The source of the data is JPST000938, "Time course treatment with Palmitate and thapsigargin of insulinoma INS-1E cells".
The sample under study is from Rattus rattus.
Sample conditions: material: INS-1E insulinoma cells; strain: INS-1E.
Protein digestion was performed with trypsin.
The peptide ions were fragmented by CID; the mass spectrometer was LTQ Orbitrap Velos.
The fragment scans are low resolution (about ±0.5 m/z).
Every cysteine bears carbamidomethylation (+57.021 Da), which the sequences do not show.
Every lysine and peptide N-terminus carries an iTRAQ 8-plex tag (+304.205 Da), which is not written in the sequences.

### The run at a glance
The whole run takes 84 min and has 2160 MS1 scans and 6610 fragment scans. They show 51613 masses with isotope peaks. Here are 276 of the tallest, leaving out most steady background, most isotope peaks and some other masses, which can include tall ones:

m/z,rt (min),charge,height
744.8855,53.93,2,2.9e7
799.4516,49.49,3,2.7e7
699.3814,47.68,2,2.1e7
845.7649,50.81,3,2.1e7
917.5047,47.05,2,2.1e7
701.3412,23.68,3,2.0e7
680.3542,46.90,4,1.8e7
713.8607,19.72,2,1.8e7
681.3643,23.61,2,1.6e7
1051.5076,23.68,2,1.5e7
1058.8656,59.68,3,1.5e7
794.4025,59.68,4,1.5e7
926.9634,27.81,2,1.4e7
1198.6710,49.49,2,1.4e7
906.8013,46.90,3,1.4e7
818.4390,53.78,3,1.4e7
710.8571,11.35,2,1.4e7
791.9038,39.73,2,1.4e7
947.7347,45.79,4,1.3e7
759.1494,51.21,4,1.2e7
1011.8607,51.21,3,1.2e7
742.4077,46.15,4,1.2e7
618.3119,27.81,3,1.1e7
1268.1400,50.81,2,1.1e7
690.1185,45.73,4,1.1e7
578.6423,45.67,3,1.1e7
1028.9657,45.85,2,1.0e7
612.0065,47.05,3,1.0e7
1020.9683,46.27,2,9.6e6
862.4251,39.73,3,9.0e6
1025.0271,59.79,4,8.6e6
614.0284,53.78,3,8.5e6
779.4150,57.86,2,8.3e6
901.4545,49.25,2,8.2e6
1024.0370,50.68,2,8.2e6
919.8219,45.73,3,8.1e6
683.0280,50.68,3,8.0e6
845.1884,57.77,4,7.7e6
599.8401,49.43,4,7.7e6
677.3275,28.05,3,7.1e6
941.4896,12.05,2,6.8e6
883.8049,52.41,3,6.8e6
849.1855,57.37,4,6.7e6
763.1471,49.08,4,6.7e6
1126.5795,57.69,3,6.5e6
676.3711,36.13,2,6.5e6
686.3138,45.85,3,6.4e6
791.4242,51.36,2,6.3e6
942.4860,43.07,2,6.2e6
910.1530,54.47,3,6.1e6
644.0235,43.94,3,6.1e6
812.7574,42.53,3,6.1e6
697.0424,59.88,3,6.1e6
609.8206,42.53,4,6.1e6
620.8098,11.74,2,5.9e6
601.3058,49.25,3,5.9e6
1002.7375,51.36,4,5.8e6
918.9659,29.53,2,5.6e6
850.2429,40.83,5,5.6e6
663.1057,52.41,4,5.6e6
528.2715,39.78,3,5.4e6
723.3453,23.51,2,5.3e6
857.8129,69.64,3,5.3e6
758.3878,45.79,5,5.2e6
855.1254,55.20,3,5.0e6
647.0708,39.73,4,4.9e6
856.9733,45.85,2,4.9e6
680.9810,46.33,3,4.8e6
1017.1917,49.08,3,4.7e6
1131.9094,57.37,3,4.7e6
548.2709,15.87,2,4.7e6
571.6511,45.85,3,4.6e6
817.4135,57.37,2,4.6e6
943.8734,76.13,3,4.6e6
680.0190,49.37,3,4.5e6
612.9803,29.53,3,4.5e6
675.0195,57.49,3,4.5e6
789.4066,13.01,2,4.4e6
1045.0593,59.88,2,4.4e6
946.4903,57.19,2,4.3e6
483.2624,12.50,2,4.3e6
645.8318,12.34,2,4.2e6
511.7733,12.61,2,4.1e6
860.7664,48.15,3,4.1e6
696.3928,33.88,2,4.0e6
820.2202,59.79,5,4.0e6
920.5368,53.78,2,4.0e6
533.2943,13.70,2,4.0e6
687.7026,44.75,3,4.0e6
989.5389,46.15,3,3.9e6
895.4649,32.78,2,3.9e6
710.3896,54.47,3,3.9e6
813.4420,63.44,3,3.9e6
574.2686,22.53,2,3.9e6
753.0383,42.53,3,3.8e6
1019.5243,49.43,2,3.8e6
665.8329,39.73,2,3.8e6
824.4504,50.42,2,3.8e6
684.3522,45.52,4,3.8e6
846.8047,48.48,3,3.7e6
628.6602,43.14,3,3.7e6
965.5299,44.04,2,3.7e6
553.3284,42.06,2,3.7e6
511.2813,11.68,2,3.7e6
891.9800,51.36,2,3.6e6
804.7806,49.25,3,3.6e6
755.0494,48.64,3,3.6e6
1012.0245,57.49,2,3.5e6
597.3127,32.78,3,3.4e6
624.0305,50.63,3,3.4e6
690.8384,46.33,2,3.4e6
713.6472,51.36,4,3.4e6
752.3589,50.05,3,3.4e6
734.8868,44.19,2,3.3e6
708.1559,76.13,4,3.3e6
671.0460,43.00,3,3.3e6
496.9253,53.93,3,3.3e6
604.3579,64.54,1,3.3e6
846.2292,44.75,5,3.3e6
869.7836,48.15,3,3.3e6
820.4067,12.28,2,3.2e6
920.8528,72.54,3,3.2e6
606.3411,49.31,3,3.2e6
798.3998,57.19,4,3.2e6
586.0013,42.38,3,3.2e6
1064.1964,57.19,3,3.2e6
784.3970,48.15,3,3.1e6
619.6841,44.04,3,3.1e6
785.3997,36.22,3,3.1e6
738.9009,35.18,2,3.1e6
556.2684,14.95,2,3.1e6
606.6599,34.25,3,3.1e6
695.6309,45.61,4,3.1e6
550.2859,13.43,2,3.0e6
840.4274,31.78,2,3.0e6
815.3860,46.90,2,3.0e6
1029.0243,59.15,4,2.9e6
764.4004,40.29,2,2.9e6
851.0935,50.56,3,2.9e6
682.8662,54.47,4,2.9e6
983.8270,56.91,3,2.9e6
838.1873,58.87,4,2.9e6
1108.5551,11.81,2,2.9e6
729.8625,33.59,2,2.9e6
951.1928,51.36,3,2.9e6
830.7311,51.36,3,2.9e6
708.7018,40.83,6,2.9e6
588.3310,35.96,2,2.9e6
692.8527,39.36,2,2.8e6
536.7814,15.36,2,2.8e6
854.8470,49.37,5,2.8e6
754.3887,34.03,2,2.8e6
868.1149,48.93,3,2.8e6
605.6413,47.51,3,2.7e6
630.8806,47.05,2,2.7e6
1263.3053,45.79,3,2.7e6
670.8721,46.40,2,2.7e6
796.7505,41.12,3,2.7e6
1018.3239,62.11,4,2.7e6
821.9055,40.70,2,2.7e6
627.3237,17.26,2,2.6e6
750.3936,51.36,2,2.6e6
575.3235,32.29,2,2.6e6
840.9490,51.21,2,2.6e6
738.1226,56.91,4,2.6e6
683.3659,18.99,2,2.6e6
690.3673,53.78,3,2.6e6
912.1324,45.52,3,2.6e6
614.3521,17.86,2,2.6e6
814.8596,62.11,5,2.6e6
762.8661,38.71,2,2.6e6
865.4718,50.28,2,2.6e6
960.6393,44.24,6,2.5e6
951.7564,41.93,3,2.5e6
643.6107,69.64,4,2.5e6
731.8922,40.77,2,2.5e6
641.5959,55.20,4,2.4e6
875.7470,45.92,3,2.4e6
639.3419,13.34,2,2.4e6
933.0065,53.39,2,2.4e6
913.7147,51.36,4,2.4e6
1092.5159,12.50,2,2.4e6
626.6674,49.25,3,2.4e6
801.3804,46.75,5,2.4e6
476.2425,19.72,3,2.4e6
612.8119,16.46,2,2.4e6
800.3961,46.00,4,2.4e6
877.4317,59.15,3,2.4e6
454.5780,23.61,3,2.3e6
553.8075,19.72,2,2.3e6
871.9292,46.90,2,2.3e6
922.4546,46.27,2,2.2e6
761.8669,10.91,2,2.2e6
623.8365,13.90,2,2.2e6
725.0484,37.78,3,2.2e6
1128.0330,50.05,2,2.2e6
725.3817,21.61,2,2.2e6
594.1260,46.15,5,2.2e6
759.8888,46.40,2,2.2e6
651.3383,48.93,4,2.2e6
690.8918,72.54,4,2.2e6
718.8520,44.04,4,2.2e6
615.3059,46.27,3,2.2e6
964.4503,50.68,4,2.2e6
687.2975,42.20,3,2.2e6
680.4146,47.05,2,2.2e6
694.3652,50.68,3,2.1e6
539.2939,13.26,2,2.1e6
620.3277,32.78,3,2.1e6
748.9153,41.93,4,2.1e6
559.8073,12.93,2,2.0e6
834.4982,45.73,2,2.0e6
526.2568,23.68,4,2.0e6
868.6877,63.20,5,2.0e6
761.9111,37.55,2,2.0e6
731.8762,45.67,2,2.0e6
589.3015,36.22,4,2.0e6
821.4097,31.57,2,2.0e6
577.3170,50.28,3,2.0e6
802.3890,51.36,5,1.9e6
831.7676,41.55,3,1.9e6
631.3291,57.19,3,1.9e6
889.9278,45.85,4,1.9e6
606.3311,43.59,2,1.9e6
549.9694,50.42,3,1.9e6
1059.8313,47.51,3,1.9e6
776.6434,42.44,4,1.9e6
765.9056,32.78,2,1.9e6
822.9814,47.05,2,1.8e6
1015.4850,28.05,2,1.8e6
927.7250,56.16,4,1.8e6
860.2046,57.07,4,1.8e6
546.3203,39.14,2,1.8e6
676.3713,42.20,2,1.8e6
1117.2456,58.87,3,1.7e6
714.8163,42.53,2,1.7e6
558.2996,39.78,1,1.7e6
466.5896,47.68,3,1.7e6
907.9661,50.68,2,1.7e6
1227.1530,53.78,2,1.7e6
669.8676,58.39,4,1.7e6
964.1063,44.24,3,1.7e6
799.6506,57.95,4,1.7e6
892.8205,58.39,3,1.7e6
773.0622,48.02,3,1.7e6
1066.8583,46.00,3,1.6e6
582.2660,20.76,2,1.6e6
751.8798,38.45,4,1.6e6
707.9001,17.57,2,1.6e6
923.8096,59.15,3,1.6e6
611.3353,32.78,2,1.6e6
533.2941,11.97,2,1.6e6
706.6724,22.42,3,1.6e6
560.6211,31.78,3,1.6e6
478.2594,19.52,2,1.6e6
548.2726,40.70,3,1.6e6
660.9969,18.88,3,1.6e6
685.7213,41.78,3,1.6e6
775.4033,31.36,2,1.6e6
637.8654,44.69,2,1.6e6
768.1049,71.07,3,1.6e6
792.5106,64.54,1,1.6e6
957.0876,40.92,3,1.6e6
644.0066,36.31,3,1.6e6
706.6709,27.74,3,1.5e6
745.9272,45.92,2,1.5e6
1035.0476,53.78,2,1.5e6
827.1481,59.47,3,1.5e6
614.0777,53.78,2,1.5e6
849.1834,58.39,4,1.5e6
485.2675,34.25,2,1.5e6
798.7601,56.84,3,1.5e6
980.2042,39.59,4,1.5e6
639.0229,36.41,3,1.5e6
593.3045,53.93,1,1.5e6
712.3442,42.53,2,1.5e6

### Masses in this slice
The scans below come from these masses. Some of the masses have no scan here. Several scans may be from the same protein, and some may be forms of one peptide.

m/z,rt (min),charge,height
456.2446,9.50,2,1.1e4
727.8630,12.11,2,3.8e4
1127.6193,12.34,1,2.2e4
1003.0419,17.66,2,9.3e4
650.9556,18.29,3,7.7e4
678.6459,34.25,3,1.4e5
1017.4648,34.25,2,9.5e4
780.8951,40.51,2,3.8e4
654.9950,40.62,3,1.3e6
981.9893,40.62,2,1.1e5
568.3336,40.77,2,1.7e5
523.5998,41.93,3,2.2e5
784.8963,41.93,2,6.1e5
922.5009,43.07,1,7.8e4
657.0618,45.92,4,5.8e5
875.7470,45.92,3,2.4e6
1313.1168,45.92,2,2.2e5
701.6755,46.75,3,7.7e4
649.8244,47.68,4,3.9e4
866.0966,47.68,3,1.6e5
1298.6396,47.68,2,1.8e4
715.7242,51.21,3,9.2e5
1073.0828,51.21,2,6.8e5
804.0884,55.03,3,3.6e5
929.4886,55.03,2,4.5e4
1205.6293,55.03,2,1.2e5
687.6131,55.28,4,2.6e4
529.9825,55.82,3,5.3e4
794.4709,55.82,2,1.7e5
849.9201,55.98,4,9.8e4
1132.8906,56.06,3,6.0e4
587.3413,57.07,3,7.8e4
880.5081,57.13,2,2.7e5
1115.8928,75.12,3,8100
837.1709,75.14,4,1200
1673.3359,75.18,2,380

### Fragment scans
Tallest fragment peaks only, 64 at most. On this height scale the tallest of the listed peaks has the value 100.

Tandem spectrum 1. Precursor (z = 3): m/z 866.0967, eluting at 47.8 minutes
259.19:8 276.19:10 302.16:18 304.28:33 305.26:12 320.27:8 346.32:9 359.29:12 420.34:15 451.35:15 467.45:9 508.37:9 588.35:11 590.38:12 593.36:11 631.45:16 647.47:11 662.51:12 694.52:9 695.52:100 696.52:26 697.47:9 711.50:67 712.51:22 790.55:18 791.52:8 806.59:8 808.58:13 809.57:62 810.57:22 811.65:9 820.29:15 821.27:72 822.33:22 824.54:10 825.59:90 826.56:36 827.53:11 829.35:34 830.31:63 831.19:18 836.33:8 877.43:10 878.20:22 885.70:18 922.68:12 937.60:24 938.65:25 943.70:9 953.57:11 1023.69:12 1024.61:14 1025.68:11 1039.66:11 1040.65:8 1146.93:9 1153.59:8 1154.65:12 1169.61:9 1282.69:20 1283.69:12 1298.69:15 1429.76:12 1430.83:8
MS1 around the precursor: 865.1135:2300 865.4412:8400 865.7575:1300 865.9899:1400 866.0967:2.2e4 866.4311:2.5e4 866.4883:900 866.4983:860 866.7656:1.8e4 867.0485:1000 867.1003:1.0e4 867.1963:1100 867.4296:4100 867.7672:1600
Annotated peaks:
- b1, 420.34
- y1, 451.35
- b4, 662.51
- y3-NH3, 694.52
- y3, 711.50
- y3 isotope, 712.51
- b5, 790.55
- b5 isotope, 791.52
- b12-H2O(2+), 821.27
- y4, 825.59
- y4 isotope, 826.56
- b12(2+) or y11(2+), 830.31
- b6, 937.60
- y5, 938.65
- b14(2+), 943.70
- b7, 1024.61
- y6, 1039.66
- y6 isotope, 1040.65
- b8, 1153.59
- b9, 1282.69
- b9 isotope, 1283.69
- b10, 1429.76
- b10 isotope, 1430.83
Call: DGGQQFSEEFQTLNPM(diox)K
Match confidence: 90%

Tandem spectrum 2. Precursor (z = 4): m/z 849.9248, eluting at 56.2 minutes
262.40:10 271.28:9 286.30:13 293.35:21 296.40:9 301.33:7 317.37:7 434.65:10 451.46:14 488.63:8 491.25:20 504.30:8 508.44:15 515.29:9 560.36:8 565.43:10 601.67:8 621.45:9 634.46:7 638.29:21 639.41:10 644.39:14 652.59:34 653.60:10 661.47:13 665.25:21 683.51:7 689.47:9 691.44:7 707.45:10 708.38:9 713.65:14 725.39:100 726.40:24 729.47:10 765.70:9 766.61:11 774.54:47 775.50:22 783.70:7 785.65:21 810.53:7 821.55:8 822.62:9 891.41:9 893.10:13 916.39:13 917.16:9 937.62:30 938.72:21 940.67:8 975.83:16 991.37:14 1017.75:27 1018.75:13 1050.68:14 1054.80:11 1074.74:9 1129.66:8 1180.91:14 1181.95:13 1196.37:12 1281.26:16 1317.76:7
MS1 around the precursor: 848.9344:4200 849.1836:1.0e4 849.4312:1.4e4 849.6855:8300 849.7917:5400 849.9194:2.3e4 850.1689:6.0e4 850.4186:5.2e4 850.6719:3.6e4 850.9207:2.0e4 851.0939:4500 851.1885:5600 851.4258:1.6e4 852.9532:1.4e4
Annotated peaks:
- y2, 262.40
- y4, 491.25
- b6(2+), 508.44
- y5, 638.29
- y5 isotope, 639.41
- b9(2+), 665.25
- y6, 725.39
- y6 isotope, 726.40
- b4 or b11(2+), 785.65
- y7-NH3, 821.55
- b13(2+), 893.10
- y8, 937.62
- y8 isotope, 938.72
- b14-H2O(2+), 940.67
- b16(2+), 1050.68
Call: TLHETELAELQSQISDTCVVLSM(ox)DNSR
Match confidence: 90%

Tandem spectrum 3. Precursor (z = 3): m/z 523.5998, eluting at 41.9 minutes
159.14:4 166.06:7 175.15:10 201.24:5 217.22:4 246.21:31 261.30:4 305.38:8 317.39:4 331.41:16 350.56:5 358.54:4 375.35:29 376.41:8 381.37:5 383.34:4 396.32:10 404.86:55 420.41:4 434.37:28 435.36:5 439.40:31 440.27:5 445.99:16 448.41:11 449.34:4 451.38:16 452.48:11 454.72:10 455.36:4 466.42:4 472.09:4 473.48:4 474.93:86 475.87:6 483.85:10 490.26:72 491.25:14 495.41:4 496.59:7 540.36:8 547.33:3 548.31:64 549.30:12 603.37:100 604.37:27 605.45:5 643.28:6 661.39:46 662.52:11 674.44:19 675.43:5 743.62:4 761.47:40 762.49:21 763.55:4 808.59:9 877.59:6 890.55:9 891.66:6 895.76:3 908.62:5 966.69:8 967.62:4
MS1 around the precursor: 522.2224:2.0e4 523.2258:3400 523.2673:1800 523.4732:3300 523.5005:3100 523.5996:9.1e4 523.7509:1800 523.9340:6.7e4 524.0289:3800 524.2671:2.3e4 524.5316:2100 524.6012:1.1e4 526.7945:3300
Annotated peaks:
- y1, 175.15
- y2, 246.21
- b3(2+), 331.41
- y3, 375.35
- y3 isotope, 376.41
- y7(2+), 381.37
- b4(2+), 404.86
- b1, 434.37
- b1 isotope, 435.36
- b5-H2O(2+), 439.40
- y8-H2O(2+), 445.99
- b5(2+), 448.41
- y8(2+), 454.72
- b6-H2O(2+), 474.93
- b6(2+), 483.85
- y4, 490.26
- y4 isotope, 491.25
- b7(2+), 540.36
- b2, 548.31
- b2 isotope, 549.30
- y5, 603.37
- y5 isotope, 604.37
- b3, 661.39
- y6, 674.44
- y6 isotope, 675.43
- y7, 761.47
- y7 isotope, 762.49
- b4, 808.59
- b6, 966.69
- b6 isotope, 967.62
Call: ENLM(ox)SALDEAR
Match confidence: 99%

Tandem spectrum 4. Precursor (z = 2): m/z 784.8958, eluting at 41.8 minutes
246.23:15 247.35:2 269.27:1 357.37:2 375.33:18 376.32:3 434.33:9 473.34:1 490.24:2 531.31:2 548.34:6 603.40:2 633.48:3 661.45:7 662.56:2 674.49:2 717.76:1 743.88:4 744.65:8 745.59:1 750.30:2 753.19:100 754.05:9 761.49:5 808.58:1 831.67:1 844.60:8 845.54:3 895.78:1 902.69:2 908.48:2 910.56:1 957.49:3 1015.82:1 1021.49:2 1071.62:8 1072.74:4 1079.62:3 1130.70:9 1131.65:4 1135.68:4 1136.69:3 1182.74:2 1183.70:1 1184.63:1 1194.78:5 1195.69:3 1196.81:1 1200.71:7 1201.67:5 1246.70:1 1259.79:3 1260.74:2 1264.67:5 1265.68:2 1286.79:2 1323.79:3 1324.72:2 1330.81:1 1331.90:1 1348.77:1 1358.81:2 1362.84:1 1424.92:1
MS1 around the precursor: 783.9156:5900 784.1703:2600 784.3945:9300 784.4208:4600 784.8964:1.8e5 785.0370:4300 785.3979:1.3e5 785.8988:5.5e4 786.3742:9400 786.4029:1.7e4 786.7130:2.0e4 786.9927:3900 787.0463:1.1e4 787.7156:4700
Same neutral mass as scan 3, in a different charge state and at about the same time. Recurring here: scan 3's b2, b3, y2, y3, y4, y5, y6 and y7.
Annotated peaks:
- y2, 246.23
- y3, 375.33
- y3 isotope, 376.32
- b1, 434.33
- y4, 490.24
- b2, 548.34
- y5, 603.40
- a3, 633.48
- b3, 661.45
- b3 isotope, 662.56
- y6, 674.49
- y7, 761.49
- y8, 908.48
- b7, 1079.62
- y10, 1135.68
- y10 isotope, 1136.69
- b8, 1194.78
- b8 isotope, 1195.69
- b9, 1323.79
- b9 isotope, 1324.72
Call: ENLM(ox)SALDEAR
Match confidence: 99%

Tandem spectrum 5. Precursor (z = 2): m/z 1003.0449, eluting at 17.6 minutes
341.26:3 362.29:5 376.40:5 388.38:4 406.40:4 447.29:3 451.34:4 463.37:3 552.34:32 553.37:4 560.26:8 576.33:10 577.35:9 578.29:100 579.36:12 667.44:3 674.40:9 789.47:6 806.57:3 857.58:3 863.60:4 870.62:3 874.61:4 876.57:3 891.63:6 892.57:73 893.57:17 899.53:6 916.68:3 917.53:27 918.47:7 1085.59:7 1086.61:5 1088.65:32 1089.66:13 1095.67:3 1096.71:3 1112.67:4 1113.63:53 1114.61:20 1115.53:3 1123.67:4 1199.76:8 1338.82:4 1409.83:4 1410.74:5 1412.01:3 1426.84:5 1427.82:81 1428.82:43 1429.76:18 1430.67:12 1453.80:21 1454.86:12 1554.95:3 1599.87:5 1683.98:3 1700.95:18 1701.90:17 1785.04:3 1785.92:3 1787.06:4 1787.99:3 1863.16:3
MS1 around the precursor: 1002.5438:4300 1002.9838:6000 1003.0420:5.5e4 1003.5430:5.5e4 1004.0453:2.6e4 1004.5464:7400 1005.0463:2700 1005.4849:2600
Annotated peaks:
- b1, 406.40
- y1, 451.34
- b2, 463.37
- y2, 552.34
- y2 isotope, 553.37
- b3-H2O, 560.26
- b3, 578.29
- b3 isotope, 579.36
- y3, 667.44
- b5, 789.47
- y5-H2O, 874.61
- y5, 892.57
- y5 isotope, 893.57
- b6-H2O, 899.53
- b6, 917.53
- b6 isotope, 918.47
- a8, 1085.59
- y7, 1088.65
- y7 isotope, 1089.66
- b8-H2O, 1095.67
- b8-NH3, 1096.71
- b8, 1113.63
- b8 isotope, 1114.61
- y8-NH3, 1199.76
- b10, 1338.82
- y10-H2O, 1409.83
- y10-NH3, 1410.74
- y10, 1427.82
- y10 isotope, 1428.82
- b11, 1453.80
- b11 isotope, 1454.86
- b12, 1554.95
- y12, 1599.87
Call: TGDPNQPVPQDTK
Match confidence: 99%

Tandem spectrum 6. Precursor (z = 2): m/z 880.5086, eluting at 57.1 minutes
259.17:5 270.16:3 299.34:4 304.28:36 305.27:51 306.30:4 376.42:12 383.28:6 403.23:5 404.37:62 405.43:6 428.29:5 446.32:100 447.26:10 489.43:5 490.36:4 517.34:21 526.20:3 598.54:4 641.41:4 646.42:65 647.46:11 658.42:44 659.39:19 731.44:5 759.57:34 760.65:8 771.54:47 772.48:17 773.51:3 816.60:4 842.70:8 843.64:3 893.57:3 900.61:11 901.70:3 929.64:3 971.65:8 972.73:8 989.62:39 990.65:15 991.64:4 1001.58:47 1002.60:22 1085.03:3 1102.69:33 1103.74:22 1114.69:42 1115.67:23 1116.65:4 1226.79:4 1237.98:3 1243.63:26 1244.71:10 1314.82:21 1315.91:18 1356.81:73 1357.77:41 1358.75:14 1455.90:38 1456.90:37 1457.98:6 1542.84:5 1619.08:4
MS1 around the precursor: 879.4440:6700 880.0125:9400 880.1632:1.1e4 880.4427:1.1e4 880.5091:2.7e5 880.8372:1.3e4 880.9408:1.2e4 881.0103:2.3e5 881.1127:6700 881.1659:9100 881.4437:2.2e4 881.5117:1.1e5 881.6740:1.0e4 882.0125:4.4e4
Annotated peaks:
- y2-NH3, 259.17
- a1, 376.42
- b1, 404.37
- b1 isotope, 405.43
- y4-H2O, 428.29
- y4, 446.32
- y4 isotope, 447.26
- a2, 489.43
- b2, 517.34
- y6-NH3, 641.41
- b3, 646.42
- b3 isotope, 647.46
- y6, 658.42
- y6 isotope, 659.39
- a4, 731.44
- b4, 759.57
- b4 isotope, 760.65
- y7, 771.54
- y7 isotope, 772.48
- b5-H2O, 842.70
- b5-H2O isotope, 843.64
- y8, 900.61
- y8 isotope, 901.70
- b6-H2O, 971.65
- b6, 989.62
- b6 isotope, 990.65
- y9, 1001.58
- y9 isotope, 1002.60
- b7, 1102.69
- b7 isotope, 1103.74
- y10, 1114.69
- y10 isotope, 1115.67
- y11-NH3, 1226.79
- y11, 1243.63
- y11 isotope, 1244.71
- b9, 1314.82
- b9 isotope, 1315.91
- y12, 1356.81
- y12 isotope, 1357.77
Call: VLEITELPDGITR
Match confidence: 99%

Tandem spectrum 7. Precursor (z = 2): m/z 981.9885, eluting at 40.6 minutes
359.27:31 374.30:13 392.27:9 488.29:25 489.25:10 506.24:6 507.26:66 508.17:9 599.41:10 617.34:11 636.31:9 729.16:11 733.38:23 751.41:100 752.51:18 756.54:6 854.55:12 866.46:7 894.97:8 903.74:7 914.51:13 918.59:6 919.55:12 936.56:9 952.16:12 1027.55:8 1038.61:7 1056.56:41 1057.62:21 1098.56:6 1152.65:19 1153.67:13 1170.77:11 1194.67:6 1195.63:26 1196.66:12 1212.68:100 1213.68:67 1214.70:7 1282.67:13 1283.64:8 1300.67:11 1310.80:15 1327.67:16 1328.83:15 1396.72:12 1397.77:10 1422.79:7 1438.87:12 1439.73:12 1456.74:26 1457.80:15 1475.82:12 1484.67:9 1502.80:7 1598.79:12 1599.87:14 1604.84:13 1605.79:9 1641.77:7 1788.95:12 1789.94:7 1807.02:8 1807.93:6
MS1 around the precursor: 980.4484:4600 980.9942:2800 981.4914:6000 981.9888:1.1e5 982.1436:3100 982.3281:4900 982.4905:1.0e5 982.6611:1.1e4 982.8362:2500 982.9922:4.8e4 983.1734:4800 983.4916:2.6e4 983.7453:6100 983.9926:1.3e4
Annotated peaks:
- y3, 359.27
- b1, 392.27
- y4, 488.29
- b2, 507.26
- b2 isotope, 508.17
- y5-H2O, 599.41
- y5, 617.34
- b3, 636.31
- y11(2+), 729.16
- b4-H2O, 733.38
- b4, 751.41
- b4 isotope, 752.51
- y6-NH3, 756.54
- b12(2+), 894.97
- b5, 914.51
- y7-H2O, 918.59
- y7-NH3, 919.55
- y7, 936.56
- b6, 1027.55
- y9-H2O, 1194.67
- y9-NH3, 1195.63
- y9-NH3 isotope, 1196.66
- y9, 1212.68
- y9 isotope, 1213.68
- y10, 1327.67
- y10 isotope, 1328.83
- y11-NH3, 1439.73
- y11, 1456.74
- y11 isotope, 1457.80
- b9, 1475.82
- b10, 1604.84
- b10 isotope, 1605.79
- b12, 1788.95
- b12 isotope, 1789.94
Call: SDEDYLYREELAR
Match confidence: 99%

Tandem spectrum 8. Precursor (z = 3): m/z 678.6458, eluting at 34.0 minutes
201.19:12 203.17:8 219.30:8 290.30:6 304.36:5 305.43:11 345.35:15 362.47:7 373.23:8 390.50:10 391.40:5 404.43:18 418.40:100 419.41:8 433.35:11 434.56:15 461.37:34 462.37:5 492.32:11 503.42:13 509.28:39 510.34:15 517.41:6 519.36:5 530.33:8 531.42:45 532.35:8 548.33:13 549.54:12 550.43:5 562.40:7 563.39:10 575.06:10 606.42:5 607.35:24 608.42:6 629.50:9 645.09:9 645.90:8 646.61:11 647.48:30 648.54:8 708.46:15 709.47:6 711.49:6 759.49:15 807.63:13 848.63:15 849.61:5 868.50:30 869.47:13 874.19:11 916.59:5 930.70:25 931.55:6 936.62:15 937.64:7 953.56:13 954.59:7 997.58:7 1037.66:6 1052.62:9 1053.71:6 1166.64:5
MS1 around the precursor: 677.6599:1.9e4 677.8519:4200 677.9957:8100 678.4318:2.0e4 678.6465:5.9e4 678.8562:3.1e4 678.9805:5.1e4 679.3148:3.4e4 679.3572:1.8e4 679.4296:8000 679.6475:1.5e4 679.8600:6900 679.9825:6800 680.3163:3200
Annotated peaks:
- y5(2+), 304.36
- y3, 345.35
- b1, 362.47
- a2, 433.35
- b2, 461.37
- b2 isotope, 462.37
- y4, 492.32
- b7(2+), 519.36
- b3, 548.33
- b8-H2O(2+), 575.06
- y5, 607.35
- y5 isotope, 608.42
- b4-H2O, 629.50
- b4, 647.48
- b4 isotope, 648.54
- y6, 708.46
- y6 isotope, 709.47
- b5, 807.63
- y7, 868.50
- y7 isotope, 869.47
- b13(2+), 874.19
- b14(2+), 930.70
- b6, 936.62
- b6 isotope, 937.64
- y8, 997.58
- b7, 1037.66
- b8, 1166.64
Call: GVSVCETECTDM(ox)GLR
Match confidence: 99%

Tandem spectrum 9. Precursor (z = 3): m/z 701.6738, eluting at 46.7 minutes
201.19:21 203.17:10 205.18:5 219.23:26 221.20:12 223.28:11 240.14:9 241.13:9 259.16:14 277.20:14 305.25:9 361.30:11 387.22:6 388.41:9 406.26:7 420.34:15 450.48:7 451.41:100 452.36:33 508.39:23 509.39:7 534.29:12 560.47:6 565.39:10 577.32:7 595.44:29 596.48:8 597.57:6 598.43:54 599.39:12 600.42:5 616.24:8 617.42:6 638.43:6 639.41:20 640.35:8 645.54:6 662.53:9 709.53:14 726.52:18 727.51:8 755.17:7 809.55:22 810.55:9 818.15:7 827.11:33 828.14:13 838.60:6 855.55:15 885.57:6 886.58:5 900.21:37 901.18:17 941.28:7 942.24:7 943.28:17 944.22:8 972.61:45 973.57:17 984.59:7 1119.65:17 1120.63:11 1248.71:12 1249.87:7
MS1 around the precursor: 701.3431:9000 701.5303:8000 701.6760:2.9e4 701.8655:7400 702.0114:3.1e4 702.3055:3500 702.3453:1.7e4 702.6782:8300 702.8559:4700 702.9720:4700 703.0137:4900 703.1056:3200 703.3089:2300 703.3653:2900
Annotated peaks:
- y1, 451.41
- b6(2+), 560.47
- b2, 565.39
- y2, 598.43
- y2 isotope, 599.39
- b3-H2O, 662.53
- y3-NH3, 709.53
- y3, 726.52
- y3 isotope, 727.51
- b4, 809.55
- b4 isotope, 810.55
- b10(2+), 827.11
- y4-NH3, 838.60
- y4, 855.55
- b5, 972.61
- b5 isotope, 973.57
- y5, 984.59
- b6, 1119.65
- b6 isotope, 1120.63
- b7, 1248.71
- b7 isotope, 1249.87
Call: M(ox)LDEYFEEQM(ox)K
Match confidence: 90%

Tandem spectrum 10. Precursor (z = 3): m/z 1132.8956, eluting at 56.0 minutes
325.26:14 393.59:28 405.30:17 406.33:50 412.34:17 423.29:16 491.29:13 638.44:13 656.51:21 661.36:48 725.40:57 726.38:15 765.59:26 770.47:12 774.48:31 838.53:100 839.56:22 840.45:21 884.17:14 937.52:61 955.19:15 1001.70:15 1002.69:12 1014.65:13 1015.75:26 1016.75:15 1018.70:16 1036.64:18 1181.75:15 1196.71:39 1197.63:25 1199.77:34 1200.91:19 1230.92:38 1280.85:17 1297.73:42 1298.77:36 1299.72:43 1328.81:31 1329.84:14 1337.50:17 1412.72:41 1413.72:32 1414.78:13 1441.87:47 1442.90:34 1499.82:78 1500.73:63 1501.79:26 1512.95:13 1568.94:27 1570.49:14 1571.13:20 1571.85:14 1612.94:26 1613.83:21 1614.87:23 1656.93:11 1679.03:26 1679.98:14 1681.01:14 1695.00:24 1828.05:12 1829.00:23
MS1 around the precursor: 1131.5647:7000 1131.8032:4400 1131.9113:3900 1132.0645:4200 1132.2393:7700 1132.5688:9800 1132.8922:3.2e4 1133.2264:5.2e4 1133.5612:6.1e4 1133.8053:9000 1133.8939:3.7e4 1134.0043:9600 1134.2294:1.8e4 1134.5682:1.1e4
The same neutral mass as scan 2, at another charge and at about the same time. Recurring here: scan 2's y4, y5, y6 and y8.
Annotated peaks:
- b4(2+), 393.59
- b1, 406.33
- y4, 491.29
- y5, 638.44
- b3, 656.51
- y6, 725.40
- y6 isotope, 726.38
- y7, 838.53
- y7 isotope, 839.56
- b13-H2O(2+), 884.17
- y8, 937.52
- b6, 1015.75
- b6 isotope, 1016.75
- y9-H2O, 1018.70
- y9, 1036.64
- y10, 1196.71
- y10 isotope, 1197.63
- b8, 1199.77
- b8 isotope, 1200.91
- b19(2+), 1230.92
- y11, 1297.73
- y11 isotope, 1298.77
- b9, 1328.81
- b9 isotope, 1329.84
- y12, 1412.72
- y12 isotope, 1413.72
- b10, 1441.87
- b10 isotope, 1442.90
- y13, 1499.82
- y13 isotope, 1500.73
- y14, 1612.94
- y14 isotope, 1613.83
- b12, 1656.93
- y16, 1828.05
Call: TLHETELAELQSQISDTCVVLSM(ox)DNSR
Match confidence: 90%

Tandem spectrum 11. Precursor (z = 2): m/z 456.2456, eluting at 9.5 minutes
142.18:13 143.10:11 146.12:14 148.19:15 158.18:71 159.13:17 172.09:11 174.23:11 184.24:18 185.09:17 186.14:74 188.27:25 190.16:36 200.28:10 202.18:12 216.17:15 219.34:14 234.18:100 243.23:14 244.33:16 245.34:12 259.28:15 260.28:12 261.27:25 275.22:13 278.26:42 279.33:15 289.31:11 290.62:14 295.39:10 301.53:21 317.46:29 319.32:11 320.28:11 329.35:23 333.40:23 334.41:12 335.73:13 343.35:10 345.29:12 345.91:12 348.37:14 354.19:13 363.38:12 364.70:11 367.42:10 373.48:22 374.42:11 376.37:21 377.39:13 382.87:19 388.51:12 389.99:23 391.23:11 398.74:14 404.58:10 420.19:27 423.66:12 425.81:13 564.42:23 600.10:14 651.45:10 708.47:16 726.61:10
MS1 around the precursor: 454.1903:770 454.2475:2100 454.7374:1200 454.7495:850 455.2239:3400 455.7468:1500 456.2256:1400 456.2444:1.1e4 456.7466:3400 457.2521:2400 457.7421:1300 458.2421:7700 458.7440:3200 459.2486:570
Annotated peaks: nothing assigned
Call: unassigned

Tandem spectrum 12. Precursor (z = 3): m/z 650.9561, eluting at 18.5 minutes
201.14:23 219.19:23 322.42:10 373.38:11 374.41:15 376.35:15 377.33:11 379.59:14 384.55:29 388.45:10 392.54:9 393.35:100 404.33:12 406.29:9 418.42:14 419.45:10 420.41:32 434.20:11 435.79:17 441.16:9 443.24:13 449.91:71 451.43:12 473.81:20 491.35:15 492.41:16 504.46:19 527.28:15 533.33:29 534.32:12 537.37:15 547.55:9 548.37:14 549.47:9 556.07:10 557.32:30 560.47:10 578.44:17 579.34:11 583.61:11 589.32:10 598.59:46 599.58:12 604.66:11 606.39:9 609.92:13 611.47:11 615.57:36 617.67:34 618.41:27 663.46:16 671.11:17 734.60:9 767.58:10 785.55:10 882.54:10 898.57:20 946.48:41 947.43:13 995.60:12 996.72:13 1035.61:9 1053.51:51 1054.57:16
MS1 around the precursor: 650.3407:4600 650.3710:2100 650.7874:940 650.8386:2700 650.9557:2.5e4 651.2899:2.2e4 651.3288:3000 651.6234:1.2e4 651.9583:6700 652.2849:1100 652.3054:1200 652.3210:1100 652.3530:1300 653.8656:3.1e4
Annotated peaks: nothing assigned
Call: unassigned

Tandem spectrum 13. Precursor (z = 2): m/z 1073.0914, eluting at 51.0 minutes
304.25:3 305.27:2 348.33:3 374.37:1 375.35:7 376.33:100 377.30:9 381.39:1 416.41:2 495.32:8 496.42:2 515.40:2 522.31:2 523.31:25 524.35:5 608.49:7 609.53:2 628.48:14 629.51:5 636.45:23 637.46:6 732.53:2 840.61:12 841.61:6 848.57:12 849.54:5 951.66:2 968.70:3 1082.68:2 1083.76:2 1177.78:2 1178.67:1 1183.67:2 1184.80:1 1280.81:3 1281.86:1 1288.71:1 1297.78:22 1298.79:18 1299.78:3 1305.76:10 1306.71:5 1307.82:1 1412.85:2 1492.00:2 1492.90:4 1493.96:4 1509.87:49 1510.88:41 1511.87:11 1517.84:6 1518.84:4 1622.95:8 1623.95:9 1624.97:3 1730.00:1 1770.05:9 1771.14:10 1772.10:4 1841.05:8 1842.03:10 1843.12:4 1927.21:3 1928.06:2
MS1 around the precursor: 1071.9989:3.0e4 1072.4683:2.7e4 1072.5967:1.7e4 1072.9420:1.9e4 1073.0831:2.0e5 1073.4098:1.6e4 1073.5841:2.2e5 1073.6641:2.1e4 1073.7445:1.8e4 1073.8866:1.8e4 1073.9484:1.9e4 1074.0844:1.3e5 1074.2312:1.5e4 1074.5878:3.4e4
Annotated peaks:
- a1, 348.33
- b1, 376.33
- b1 isotope, 377.30
- y3, 416.41
- a2, 495.32
- y4, 515.40
- b2, 523.31
- b2 isotope, 524.35
- a3, 608.49
- y5, 628.48
- y5 isotope, 629.51
- b3, 636.45
- b3 isotope, 637.46
- y7, 840.61
- y7 isotope, 841.61
- b5, 848.57
- b5 isotope, 849.54
- y8-NH3, 951.66
- y8, 968.70
- y9, 1082.68
- b8, 1177.78
- b8 isotope, 1178.67
- y10, 1183.67
- y10 isotope, 1184.80
- y11-NH3, 1280.81
- y11-NH3 isotope, 1281.86
- b9-NH3, 1288.71
- y11, 1297.78
- y11 isotope, 1298.79
- b9, 1305.76
- b9 isotope, 1306.71
- y12, 1412.85
- y13-NH3, 1492.90
- y13-NH3 isotope, 1493.96
- y13, 1509.87
- y13 isotope, 1510.88
- b11, 1517.84
- b11 isotope, 1518.84
- y14, 1622.95
- y14 isotope, 1623.95
- b13, 1730.00
- y15, 1770.05
- y15 isotope, 1771.14
- b14-NH3, 1841.05
- b14-NH3 isotope, 1842.03
Call: AFLPDNTNQPDIVQLR
Match confidence: 90%

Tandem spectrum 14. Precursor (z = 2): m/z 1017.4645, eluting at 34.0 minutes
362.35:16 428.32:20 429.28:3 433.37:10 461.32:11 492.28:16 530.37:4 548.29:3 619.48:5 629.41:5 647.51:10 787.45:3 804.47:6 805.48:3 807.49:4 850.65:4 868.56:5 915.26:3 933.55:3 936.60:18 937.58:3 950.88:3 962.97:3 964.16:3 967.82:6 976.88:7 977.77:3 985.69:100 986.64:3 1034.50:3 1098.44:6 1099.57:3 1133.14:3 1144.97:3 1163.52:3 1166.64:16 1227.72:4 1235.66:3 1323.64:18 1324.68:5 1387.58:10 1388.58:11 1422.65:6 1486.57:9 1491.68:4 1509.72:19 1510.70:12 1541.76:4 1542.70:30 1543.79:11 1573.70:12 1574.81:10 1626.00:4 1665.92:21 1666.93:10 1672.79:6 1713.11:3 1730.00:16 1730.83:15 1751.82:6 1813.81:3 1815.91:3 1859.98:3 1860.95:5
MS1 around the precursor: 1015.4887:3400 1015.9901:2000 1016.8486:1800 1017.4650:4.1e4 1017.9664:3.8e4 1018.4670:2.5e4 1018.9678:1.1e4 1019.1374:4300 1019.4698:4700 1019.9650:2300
Same neutral mass as scan 8, in a different charge state and at about the same time. Shared peaks include scan 8's b2, b3, b4, b5, b6, b8, y4 and y7.
Annotated peaks:
- b1, 362.35
- a2, 433.37
- b2, 461.32
- y4, 492.28
- b3-H2O, 530.37
- b3, 548.29
- a4, 619.48
- b4-H2O, 629.41
- b4, 647.51
- y13(2+), 787.45
- b5, 807.49
- y7, 868.56
- b6, 936.60
- b6 isotope, 937.58
- y9, 1098.44
- y9 isotope, 1099.57
- b8, 1166.64
- y11, 1387.58
- y11 isotope, 1388.58
- y12, 1486.57
- b11, 1542.70
- b11 isotope, 1543.79
- y13, 1573.70
- y13 isotope, 1574.81
- y14, 1672.79
- b14, 1859.98
Call: GVSVCETECTDM(ox)GLR
Match confidence: 99%

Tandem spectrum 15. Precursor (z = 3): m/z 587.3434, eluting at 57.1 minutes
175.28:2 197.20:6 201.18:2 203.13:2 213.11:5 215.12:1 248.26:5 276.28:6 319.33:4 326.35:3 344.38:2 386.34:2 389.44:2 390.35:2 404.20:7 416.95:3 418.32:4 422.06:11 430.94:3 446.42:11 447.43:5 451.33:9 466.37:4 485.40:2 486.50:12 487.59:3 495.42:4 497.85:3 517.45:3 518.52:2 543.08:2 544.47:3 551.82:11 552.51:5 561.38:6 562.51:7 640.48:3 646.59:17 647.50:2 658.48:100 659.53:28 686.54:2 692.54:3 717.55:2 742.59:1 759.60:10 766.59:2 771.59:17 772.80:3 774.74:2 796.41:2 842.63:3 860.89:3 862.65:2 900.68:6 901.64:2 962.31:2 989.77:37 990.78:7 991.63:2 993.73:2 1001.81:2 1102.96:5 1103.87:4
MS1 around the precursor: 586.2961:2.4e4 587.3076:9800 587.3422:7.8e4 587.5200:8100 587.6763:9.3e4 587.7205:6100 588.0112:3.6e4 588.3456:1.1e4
Same neutral mass as scan 6, at another charge and at about the same time. Recurring here: that scan's b2, b3, b4, b6, y4, y6, y7 and y8.
Annotated peaks:
- y1, 175.28
- y2, 276.28
- b5-H2O(2+), 422.06
- y4, 446.42
- y4 isotope, 447.43
- b6-H2O(2+), 486.50
- b6(2+), 495.42
- b2, 517.45
- b7-H2O(2+), 543.08
- y5-NH3, 544.47
- b7(2+), 551.82
- y5, 561.38
- y6-H2O, 640.48
- b3, 646.59
- b3 isotope, 647.50
- y6, 658.48
- y6 isotope, 659.53
- b10(2+), 686.54
- b4, 759.60
- y7, 771.59
- b5-H2O, 842.63
- y8, 900.68
- y8 isotope, 901.64
- b6, 989.77
- b6 isotope, 990.78
Call: VLEITELPDGITR
Match confidence: 99%

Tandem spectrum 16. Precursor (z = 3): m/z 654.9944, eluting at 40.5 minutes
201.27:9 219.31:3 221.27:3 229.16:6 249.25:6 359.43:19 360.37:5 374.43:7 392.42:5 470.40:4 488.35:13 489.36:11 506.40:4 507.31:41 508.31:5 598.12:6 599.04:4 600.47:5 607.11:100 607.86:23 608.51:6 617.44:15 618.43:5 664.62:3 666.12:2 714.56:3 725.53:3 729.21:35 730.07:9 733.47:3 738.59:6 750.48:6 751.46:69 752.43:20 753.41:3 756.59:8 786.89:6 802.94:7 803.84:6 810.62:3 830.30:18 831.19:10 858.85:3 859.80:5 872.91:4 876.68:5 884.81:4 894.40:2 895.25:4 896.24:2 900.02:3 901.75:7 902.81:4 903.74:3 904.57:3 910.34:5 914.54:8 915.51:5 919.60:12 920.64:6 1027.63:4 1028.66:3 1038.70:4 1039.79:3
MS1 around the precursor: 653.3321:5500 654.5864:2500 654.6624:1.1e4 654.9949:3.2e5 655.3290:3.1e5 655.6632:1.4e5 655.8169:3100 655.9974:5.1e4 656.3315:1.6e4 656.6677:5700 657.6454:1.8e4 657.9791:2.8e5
Same neutral mass as scan 7, at another charge and at about the same time. Recurring here: that scan's b2, b4, b5, b6, y3, y4, y5 and y11(2+).
Annotated peaks:
- y3, 359.43
- y3 isotope, 360.37
- b1, 392.42
- y4-H2O, 470.40
- y4, 488.35
- b2, 507.31
- b2 isotope, 508.31
- y9(2+), 607.11
- a3, 608.51
- y5, 617.44
- y10(2+), 664.62
- y11(2+), 729.21
- b4-H2O, 733.47
- b9(2+), 738.59
- b4, 751.46
- b4 isotope, 752.43
- y6-NH3, 756.59
- b10(2+), 802.94
- b5, 914.54
- b5 isotope, 915.51
- y7-NH3, 919.60
- y7-NH3 isotope, 920.64
- b6, 1027.63
- b6 isotope, 1028.66
Call: SDEDYLYREELAR
Match confidence: 99%

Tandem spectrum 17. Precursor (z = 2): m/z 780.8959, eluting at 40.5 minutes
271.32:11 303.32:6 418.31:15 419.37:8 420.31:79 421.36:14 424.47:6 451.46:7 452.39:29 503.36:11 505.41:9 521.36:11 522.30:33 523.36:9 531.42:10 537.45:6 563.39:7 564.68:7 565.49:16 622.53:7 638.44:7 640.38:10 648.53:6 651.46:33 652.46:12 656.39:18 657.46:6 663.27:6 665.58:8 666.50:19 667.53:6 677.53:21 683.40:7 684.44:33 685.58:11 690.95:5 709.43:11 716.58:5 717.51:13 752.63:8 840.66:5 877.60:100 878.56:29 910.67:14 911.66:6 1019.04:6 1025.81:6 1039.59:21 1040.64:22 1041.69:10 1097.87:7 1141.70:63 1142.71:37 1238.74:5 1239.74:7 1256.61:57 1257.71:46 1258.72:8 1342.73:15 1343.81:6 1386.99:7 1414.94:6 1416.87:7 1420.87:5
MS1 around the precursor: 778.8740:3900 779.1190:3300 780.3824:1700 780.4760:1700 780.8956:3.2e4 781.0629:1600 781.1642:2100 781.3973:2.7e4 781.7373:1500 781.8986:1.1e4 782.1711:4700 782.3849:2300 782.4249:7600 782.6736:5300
Annotated peaks:
- y2-NH3, 271.32
- b1, 420.31
- b1 isotope, 421.36
- b2-H2O, 503.36
- y4-NH3, 505.41
- b2, 521.36
- y4, 522.30
- y4 isotope, 523.36
- y5, 651.46
- y5 isotope, 652.46
- a3, 656.39
- b3-H2O, 666.50
- b3-H2O isotope, 667.53
- b3, 684.44
- b3 isotope, 685.58
- y7, 877.60
- y7 isotope, 878.56
- b5, 910.67
- b5 isotope, 911.66
- b6, 1039.59
- y8, 1040.64
- y8 isotope, 1041.69
- y9, 1141.70
- y9 isotope, 1142.71
Call: DTYPEEYALR
Match confidence: 99%

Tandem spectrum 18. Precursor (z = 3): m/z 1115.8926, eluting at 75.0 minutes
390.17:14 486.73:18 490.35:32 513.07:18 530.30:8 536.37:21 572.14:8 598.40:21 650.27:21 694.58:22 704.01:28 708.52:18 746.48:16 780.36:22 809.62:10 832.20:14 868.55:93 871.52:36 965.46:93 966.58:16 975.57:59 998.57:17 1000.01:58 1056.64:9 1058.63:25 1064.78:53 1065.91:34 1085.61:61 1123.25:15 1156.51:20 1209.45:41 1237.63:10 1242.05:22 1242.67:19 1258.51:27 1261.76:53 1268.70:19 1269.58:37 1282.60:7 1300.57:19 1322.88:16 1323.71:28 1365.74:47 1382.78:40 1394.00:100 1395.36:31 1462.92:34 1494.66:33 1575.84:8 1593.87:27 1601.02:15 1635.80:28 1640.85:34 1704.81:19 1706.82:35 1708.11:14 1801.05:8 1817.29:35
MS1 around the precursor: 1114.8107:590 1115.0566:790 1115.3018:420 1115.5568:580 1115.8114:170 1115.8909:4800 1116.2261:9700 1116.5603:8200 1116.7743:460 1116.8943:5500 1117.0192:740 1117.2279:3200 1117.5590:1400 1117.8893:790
Annotated peaks:
- y4, 490.35
- y6, 694.58
- y8, 868.55
- b6, 965.46
- b6 isotope, 966.58
- y10, 1064.78
- y10 isotope, 1065.91
- b8, 1209.45
- y12, 1268.70
- b9, 1322.88
- b10, 1394.00
- b12-H2O, 1575.84
- b12, 1593.87
- b13, 1706.82
Call: CGESVQPFLASILEELM(ox)GPVSSGFSEVR
Match confidence: 90%

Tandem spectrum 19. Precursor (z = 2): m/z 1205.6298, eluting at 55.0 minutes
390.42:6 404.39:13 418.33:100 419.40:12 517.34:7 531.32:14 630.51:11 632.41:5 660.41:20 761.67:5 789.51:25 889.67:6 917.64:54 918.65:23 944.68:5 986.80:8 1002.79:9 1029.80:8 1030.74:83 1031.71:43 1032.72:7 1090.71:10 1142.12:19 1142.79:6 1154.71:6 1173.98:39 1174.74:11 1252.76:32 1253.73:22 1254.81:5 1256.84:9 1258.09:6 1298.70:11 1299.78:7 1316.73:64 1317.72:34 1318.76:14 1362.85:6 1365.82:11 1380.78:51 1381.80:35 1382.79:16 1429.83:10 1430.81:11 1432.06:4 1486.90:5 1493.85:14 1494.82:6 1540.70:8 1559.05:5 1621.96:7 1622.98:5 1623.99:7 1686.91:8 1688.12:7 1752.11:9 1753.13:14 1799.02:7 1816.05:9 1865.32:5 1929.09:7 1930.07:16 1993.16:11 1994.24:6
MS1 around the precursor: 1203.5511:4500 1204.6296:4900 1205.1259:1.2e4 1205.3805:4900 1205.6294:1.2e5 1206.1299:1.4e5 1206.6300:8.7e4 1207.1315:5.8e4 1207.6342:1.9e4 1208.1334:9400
Annotated peaks:
- a1, 390.42
- y4, 404.39
- b1, 418.33
- b1 isotope, 419.40
- y5, 517.34
- b2, 531.32
- y6, 630.51
- a3, 632.41
- b3, 660.41
- a4, 761.67
- b4, 789.51
- a5, 889.67
- b5, 917.64
- b5 isotope, 918.65
- a6, 1002.79
- b6, 1030.74
- b6 isotope, 1031.71
- y10, 1154.71
- b8, 1256.84
- y12-H2O, 1362.85
- y12, 1380.78
- y12 isotope, 1381.80
- y13, 1493.85
- y13 isotope, 1494.82
- y14, 1621.96
- y14 isotope, 1622.98
- a11, 1623.99
- y17, 1993.16
- y17 isotope, 1994.24
Call: LLEEQLPEM(ox)M(ox)TELLASAR
Match confidence: 99%

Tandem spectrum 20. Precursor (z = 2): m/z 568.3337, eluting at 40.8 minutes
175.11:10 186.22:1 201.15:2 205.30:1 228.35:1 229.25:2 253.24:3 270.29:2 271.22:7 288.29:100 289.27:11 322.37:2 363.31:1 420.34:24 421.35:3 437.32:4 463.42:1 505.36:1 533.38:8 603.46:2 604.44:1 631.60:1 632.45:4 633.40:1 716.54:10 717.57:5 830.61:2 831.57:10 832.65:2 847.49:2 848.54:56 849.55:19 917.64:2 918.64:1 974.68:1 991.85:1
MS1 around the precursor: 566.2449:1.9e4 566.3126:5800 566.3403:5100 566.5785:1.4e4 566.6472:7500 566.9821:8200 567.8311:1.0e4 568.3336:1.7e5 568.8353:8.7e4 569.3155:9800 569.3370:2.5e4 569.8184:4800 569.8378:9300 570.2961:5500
Annotated peaks:
- y1, 175.11
- y2-NH3, 271.22
- y2, 288.29
- b1, 420.34
- b1 isotope, 421.35
- b2, 533.38
- y5, 603.46
- b3, 632.45
- b3 isotope, 633.40
- y6, 716.54
- y6 isotope, 717.57
- b5-H2O, 830.61
- b5, 848.54
- b5 isotope, 849.55
Call: DLVTDLR
Match confidence: 98%

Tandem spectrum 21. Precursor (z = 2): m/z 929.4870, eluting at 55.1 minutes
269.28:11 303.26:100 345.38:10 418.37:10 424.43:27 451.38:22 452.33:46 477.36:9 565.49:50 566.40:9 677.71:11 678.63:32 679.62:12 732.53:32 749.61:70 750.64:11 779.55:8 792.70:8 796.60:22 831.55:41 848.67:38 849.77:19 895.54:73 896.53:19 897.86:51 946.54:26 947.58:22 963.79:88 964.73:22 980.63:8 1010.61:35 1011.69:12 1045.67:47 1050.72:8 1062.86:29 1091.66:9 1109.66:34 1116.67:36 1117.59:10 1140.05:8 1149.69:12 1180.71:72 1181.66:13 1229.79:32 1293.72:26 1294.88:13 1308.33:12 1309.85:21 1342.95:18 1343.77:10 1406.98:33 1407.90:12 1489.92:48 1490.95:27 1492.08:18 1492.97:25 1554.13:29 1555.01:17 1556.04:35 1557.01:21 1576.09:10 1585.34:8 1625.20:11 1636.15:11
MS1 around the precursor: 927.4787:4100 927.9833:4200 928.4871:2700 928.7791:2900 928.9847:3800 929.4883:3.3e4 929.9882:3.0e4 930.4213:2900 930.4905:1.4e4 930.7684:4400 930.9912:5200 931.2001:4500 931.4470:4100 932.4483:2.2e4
Annotated peaks:
- y2, 303.26
- y3, 418.37
- a1, 424.43
- b1, 452.33
- b2 or y4, 565.49
- b3, 678.63
- b3 isotope, 679.62
- b4, 749.61
- b4 isotope, 750.64
- y7-NH3, 779.55
- y7, 796.60
- b5, 848.67
- b5 isotope, 849.77
- y8, 895.54
- y8 isotope, 896.53
- b6, 963.79
- b6 isotope, 964.73
- y9, 1010.61
- y9 isotope, 1011.69
- b7, 1062.86
- y10-H2O, 1091.66
- y10, 1109.66
- y11, 1180.71
- y11 isotope, 1181.66
- y12, 1293.72
- y12 isotope, 1294.88
- y13, 1406.98
- y13 isotope, 1407.90
- b12, 1556.04
- b12 isotope, 1557.01
Call: FLLAVDVSGSM(ox)DQR
Match confidence: 99%

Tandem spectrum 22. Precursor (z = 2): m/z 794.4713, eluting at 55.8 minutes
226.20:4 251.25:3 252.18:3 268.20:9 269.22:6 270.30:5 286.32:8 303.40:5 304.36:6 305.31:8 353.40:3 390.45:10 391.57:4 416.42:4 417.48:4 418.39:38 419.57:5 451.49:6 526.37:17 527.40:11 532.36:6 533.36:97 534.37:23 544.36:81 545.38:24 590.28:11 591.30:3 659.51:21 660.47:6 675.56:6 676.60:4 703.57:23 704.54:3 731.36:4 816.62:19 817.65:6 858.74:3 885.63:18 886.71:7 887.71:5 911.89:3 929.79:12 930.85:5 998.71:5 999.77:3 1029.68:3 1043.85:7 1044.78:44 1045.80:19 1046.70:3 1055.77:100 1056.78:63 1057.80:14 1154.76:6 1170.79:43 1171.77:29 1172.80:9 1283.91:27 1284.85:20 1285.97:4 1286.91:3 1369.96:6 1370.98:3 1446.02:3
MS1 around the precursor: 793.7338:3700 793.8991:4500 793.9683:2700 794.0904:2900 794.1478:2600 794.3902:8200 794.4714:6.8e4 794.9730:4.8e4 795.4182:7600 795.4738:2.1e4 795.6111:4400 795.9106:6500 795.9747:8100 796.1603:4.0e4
Annotated peaks:
- y2-NH3, 286.32
- y2, 303.40
- a1, 390.45
- y3, 416.42
- b1, 418.39
- b1 isotope, 419.57
- y4-H2O, 526.37
- b2, 533.36
- b2 isotope, 534.37
- y4, 544.36
- y4 isotope, 545.38
- b3, 590.28
- b3 isotope, 591.30
- y5, 659.51
- y5 isotope, 660.47
- a4, 675.56
- b4, 703.57
- b4 isotope, 704.54
- b5, 816.62
- b5 isotope, 817.65
- y7, 885.63
- y7 isotope, 886.71
- b6, 929.79
- b6 isotope, 930.85
- y8, 998.71
- y8 isotope, 999.77
- b7, 1044.78
- b7 isotope, 1045.80
- y9, 1055.77
- y9 isotope, 1056.78
- b8-H2O, 1154.76
- y10, 1170.79
- y10 isotope, 1171.77
- b8, 1172.80
Call: IDGLLIDQIQR
Match confidence: 99%

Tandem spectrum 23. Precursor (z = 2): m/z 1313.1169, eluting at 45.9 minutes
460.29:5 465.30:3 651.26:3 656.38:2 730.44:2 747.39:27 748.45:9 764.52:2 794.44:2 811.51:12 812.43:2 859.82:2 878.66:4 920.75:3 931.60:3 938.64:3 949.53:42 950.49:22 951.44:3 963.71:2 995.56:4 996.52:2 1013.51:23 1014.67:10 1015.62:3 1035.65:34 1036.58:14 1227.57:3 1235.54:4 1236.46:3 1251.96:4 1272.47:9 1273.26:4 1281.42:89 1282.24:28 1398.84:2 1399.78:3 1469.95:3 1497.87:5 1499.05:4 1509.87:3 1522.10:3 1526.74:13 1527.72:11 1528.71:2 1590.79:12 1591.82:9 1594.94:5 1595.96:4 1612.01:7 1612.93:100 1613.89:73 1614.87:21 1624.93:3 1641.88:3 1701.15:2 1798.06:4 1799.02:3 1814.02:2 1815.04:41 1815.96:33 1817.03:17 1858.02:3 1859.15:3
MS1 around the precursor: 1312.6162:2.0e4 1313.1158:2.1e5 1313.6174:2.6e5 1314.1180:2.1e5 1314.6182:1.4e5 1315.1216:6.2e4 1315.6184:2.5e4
Annotated peaks:
- b1, 465.30
- b4, 764.52
- y6-NH3, 794.44
- y6, 811.51
- y6 isotope, 812.43
- b5, 920.75
- y15(2+), 931.60
- y8-H2O, 995.56
- y8, 1013.51
- y8 isotope, 1014.67
- b6, 1035.65
- b6 isotope, 1036.58
- y10, 1227.57
- b9, 1398.84
- a10, 1469.95
- b10, 1497.87
- b10 isotope, 1499.05
- y13, 1590.79
- y13 isotope, 1591.82
- b11-H2O, 1594.94
- b11, 1612.93
- b11 isotope, 1613.89
- b13-NH3, 1798.06
- b13-NH3 isotope, 1799.02
- b13, 1815.04
- b13 isotope, 1815.96
Call: CSVIRDSLYVDSDCTM(ox)DIR
Match confidence: 99%

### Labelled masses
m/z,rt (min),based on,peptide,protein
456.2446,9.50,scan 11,unassigned,-
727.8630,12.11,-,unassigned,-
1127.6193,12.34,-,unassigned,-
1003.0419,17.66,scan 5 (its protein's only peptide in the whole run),TGDPNQPVPQDTK,Nlgn1 (or a close relative) (rests on one peptide)
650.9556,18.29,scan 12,unassigned,-
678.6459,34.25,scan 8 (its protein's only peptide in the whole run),GVSVCETECTDM(ox)GLR,Mtarc2 (rests on one peptide)
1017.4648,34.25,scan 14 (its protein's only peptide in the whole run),GVSVCETECTDM(ox)GLR,Mtarc2 (rests on one peptide)
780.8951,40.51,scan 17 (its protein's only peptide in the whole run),DTYPEEYALR,Pfkfb3 (rests on one peptide)
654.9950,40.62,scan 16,SDEDYLYREELAR,Por
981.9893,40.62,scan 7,SDEDYLYREELAR,Por
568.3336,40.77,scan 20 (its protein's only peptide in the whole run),DLVTDLR,Glce (rests on one peptide)
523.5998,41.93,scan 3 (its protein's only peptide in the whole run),ENLM(ox)SALDEAR,Gart (rests on one peptide)
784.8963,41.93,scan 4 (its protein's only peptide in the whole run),ENLM(ox)SALDEAR,Gart (rests on one peptide)
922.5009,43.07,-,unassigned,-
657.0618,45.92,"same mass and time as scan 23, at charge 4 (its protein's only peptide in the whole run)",CSVIRDSLYVDSDCTM(ox)DIR,Pfn2 (rests on one peptide)
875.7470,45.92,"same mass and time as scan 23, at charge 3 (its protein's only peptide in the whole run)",CSVIRDSLYVDSDCTM(ox)DIR,Pfn2 (rests on one peptide)
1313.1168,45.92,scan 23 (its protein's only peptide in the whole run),CSVIRDSLYVDSDCTM(ox)DIR,Pfn2 (rests on one peptide)
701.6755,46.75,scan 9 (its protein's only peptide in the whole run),M(ox)LDEYFEEQM(ox)K,Ddx27 (rests on one peptide)
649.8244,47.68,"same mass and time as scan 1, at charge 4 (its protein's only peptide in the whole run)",DGGQQFSEEFQTLNPM(diox)K,Gstz1 (rests on one peptide)
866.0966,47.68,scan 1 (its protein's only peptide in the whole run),DGGQQFSEEFQTLNPM(diox)K,Gstz1 (rests on one peptide)
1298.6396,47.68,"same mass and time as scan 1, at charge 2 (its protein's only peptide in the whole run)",DGGQQFSEEFQTLNPM(diox)K,Gstz1 (rests on one peptide)
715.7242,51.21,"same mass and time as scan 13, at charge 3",AFLPDNTNQPDIVQLR,Sec31a
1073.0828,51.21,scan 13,AFLPDNTNQPDIVQLR,Sec31a
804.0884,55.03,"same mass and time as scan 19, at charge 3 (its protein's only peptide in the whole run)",LLEEQLPEM(ox)M(ox)TELLASAR,Ctif (rests on one peptide)
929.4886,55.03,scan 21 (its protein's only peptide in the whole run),FLLAVDVSGSM(ox)DQR,Ro60 (rests on one peptide)
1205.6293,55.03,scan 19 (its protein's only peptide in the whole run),LLEEQLPEM(ox)M(ox)TELLASAR,Ctif (rests on one peptide)
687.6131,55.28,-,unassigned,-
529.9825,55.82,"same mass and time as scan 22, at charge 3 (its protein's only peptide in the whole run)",IDGLLIDQIQR,Mrps22 (rests on one peptide)
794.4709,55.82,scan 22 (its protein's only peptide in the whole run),IDGLLIDQIQR,Mrps22 (rests on one peptide)
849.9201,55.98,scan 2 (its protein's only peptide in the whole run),TLHETELAELQSQISDTCVVLSM(ox)DNSR,Krt7 (or a close relative) (rests on one peptide)
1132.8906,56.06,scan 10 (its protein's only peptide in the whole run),TLHETELAELQSQISDTCVVLSM(ox)DNSR,Krt7 (or a close relative) (rests on one peptide)
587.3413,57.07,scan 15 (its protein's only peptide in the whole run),VLEITELPDGITR,R3hdm1 (rests on one peptide)
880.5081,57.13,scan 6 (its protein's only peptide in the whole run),VLEITELPDGITR,R3hdm1 (rests on one peptide)
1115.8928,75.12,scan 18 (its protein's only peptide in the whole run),CGESVQPFLASILEELM(ox)GPVSSGFSEVR,Niban1 (rests on one peptide)
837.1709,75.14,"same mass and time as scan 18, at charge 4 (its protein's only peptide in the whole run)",CGESVQPFLASILEELM(ox)GPVSSGFSEVR,Niban1 (rests on one peptide)
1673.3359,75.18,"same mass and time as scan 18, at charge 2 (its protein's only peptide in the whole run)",CGESVQPFLASILEELM(ox)GPVSSGFSEVR,Niban1 (rests on one peptide)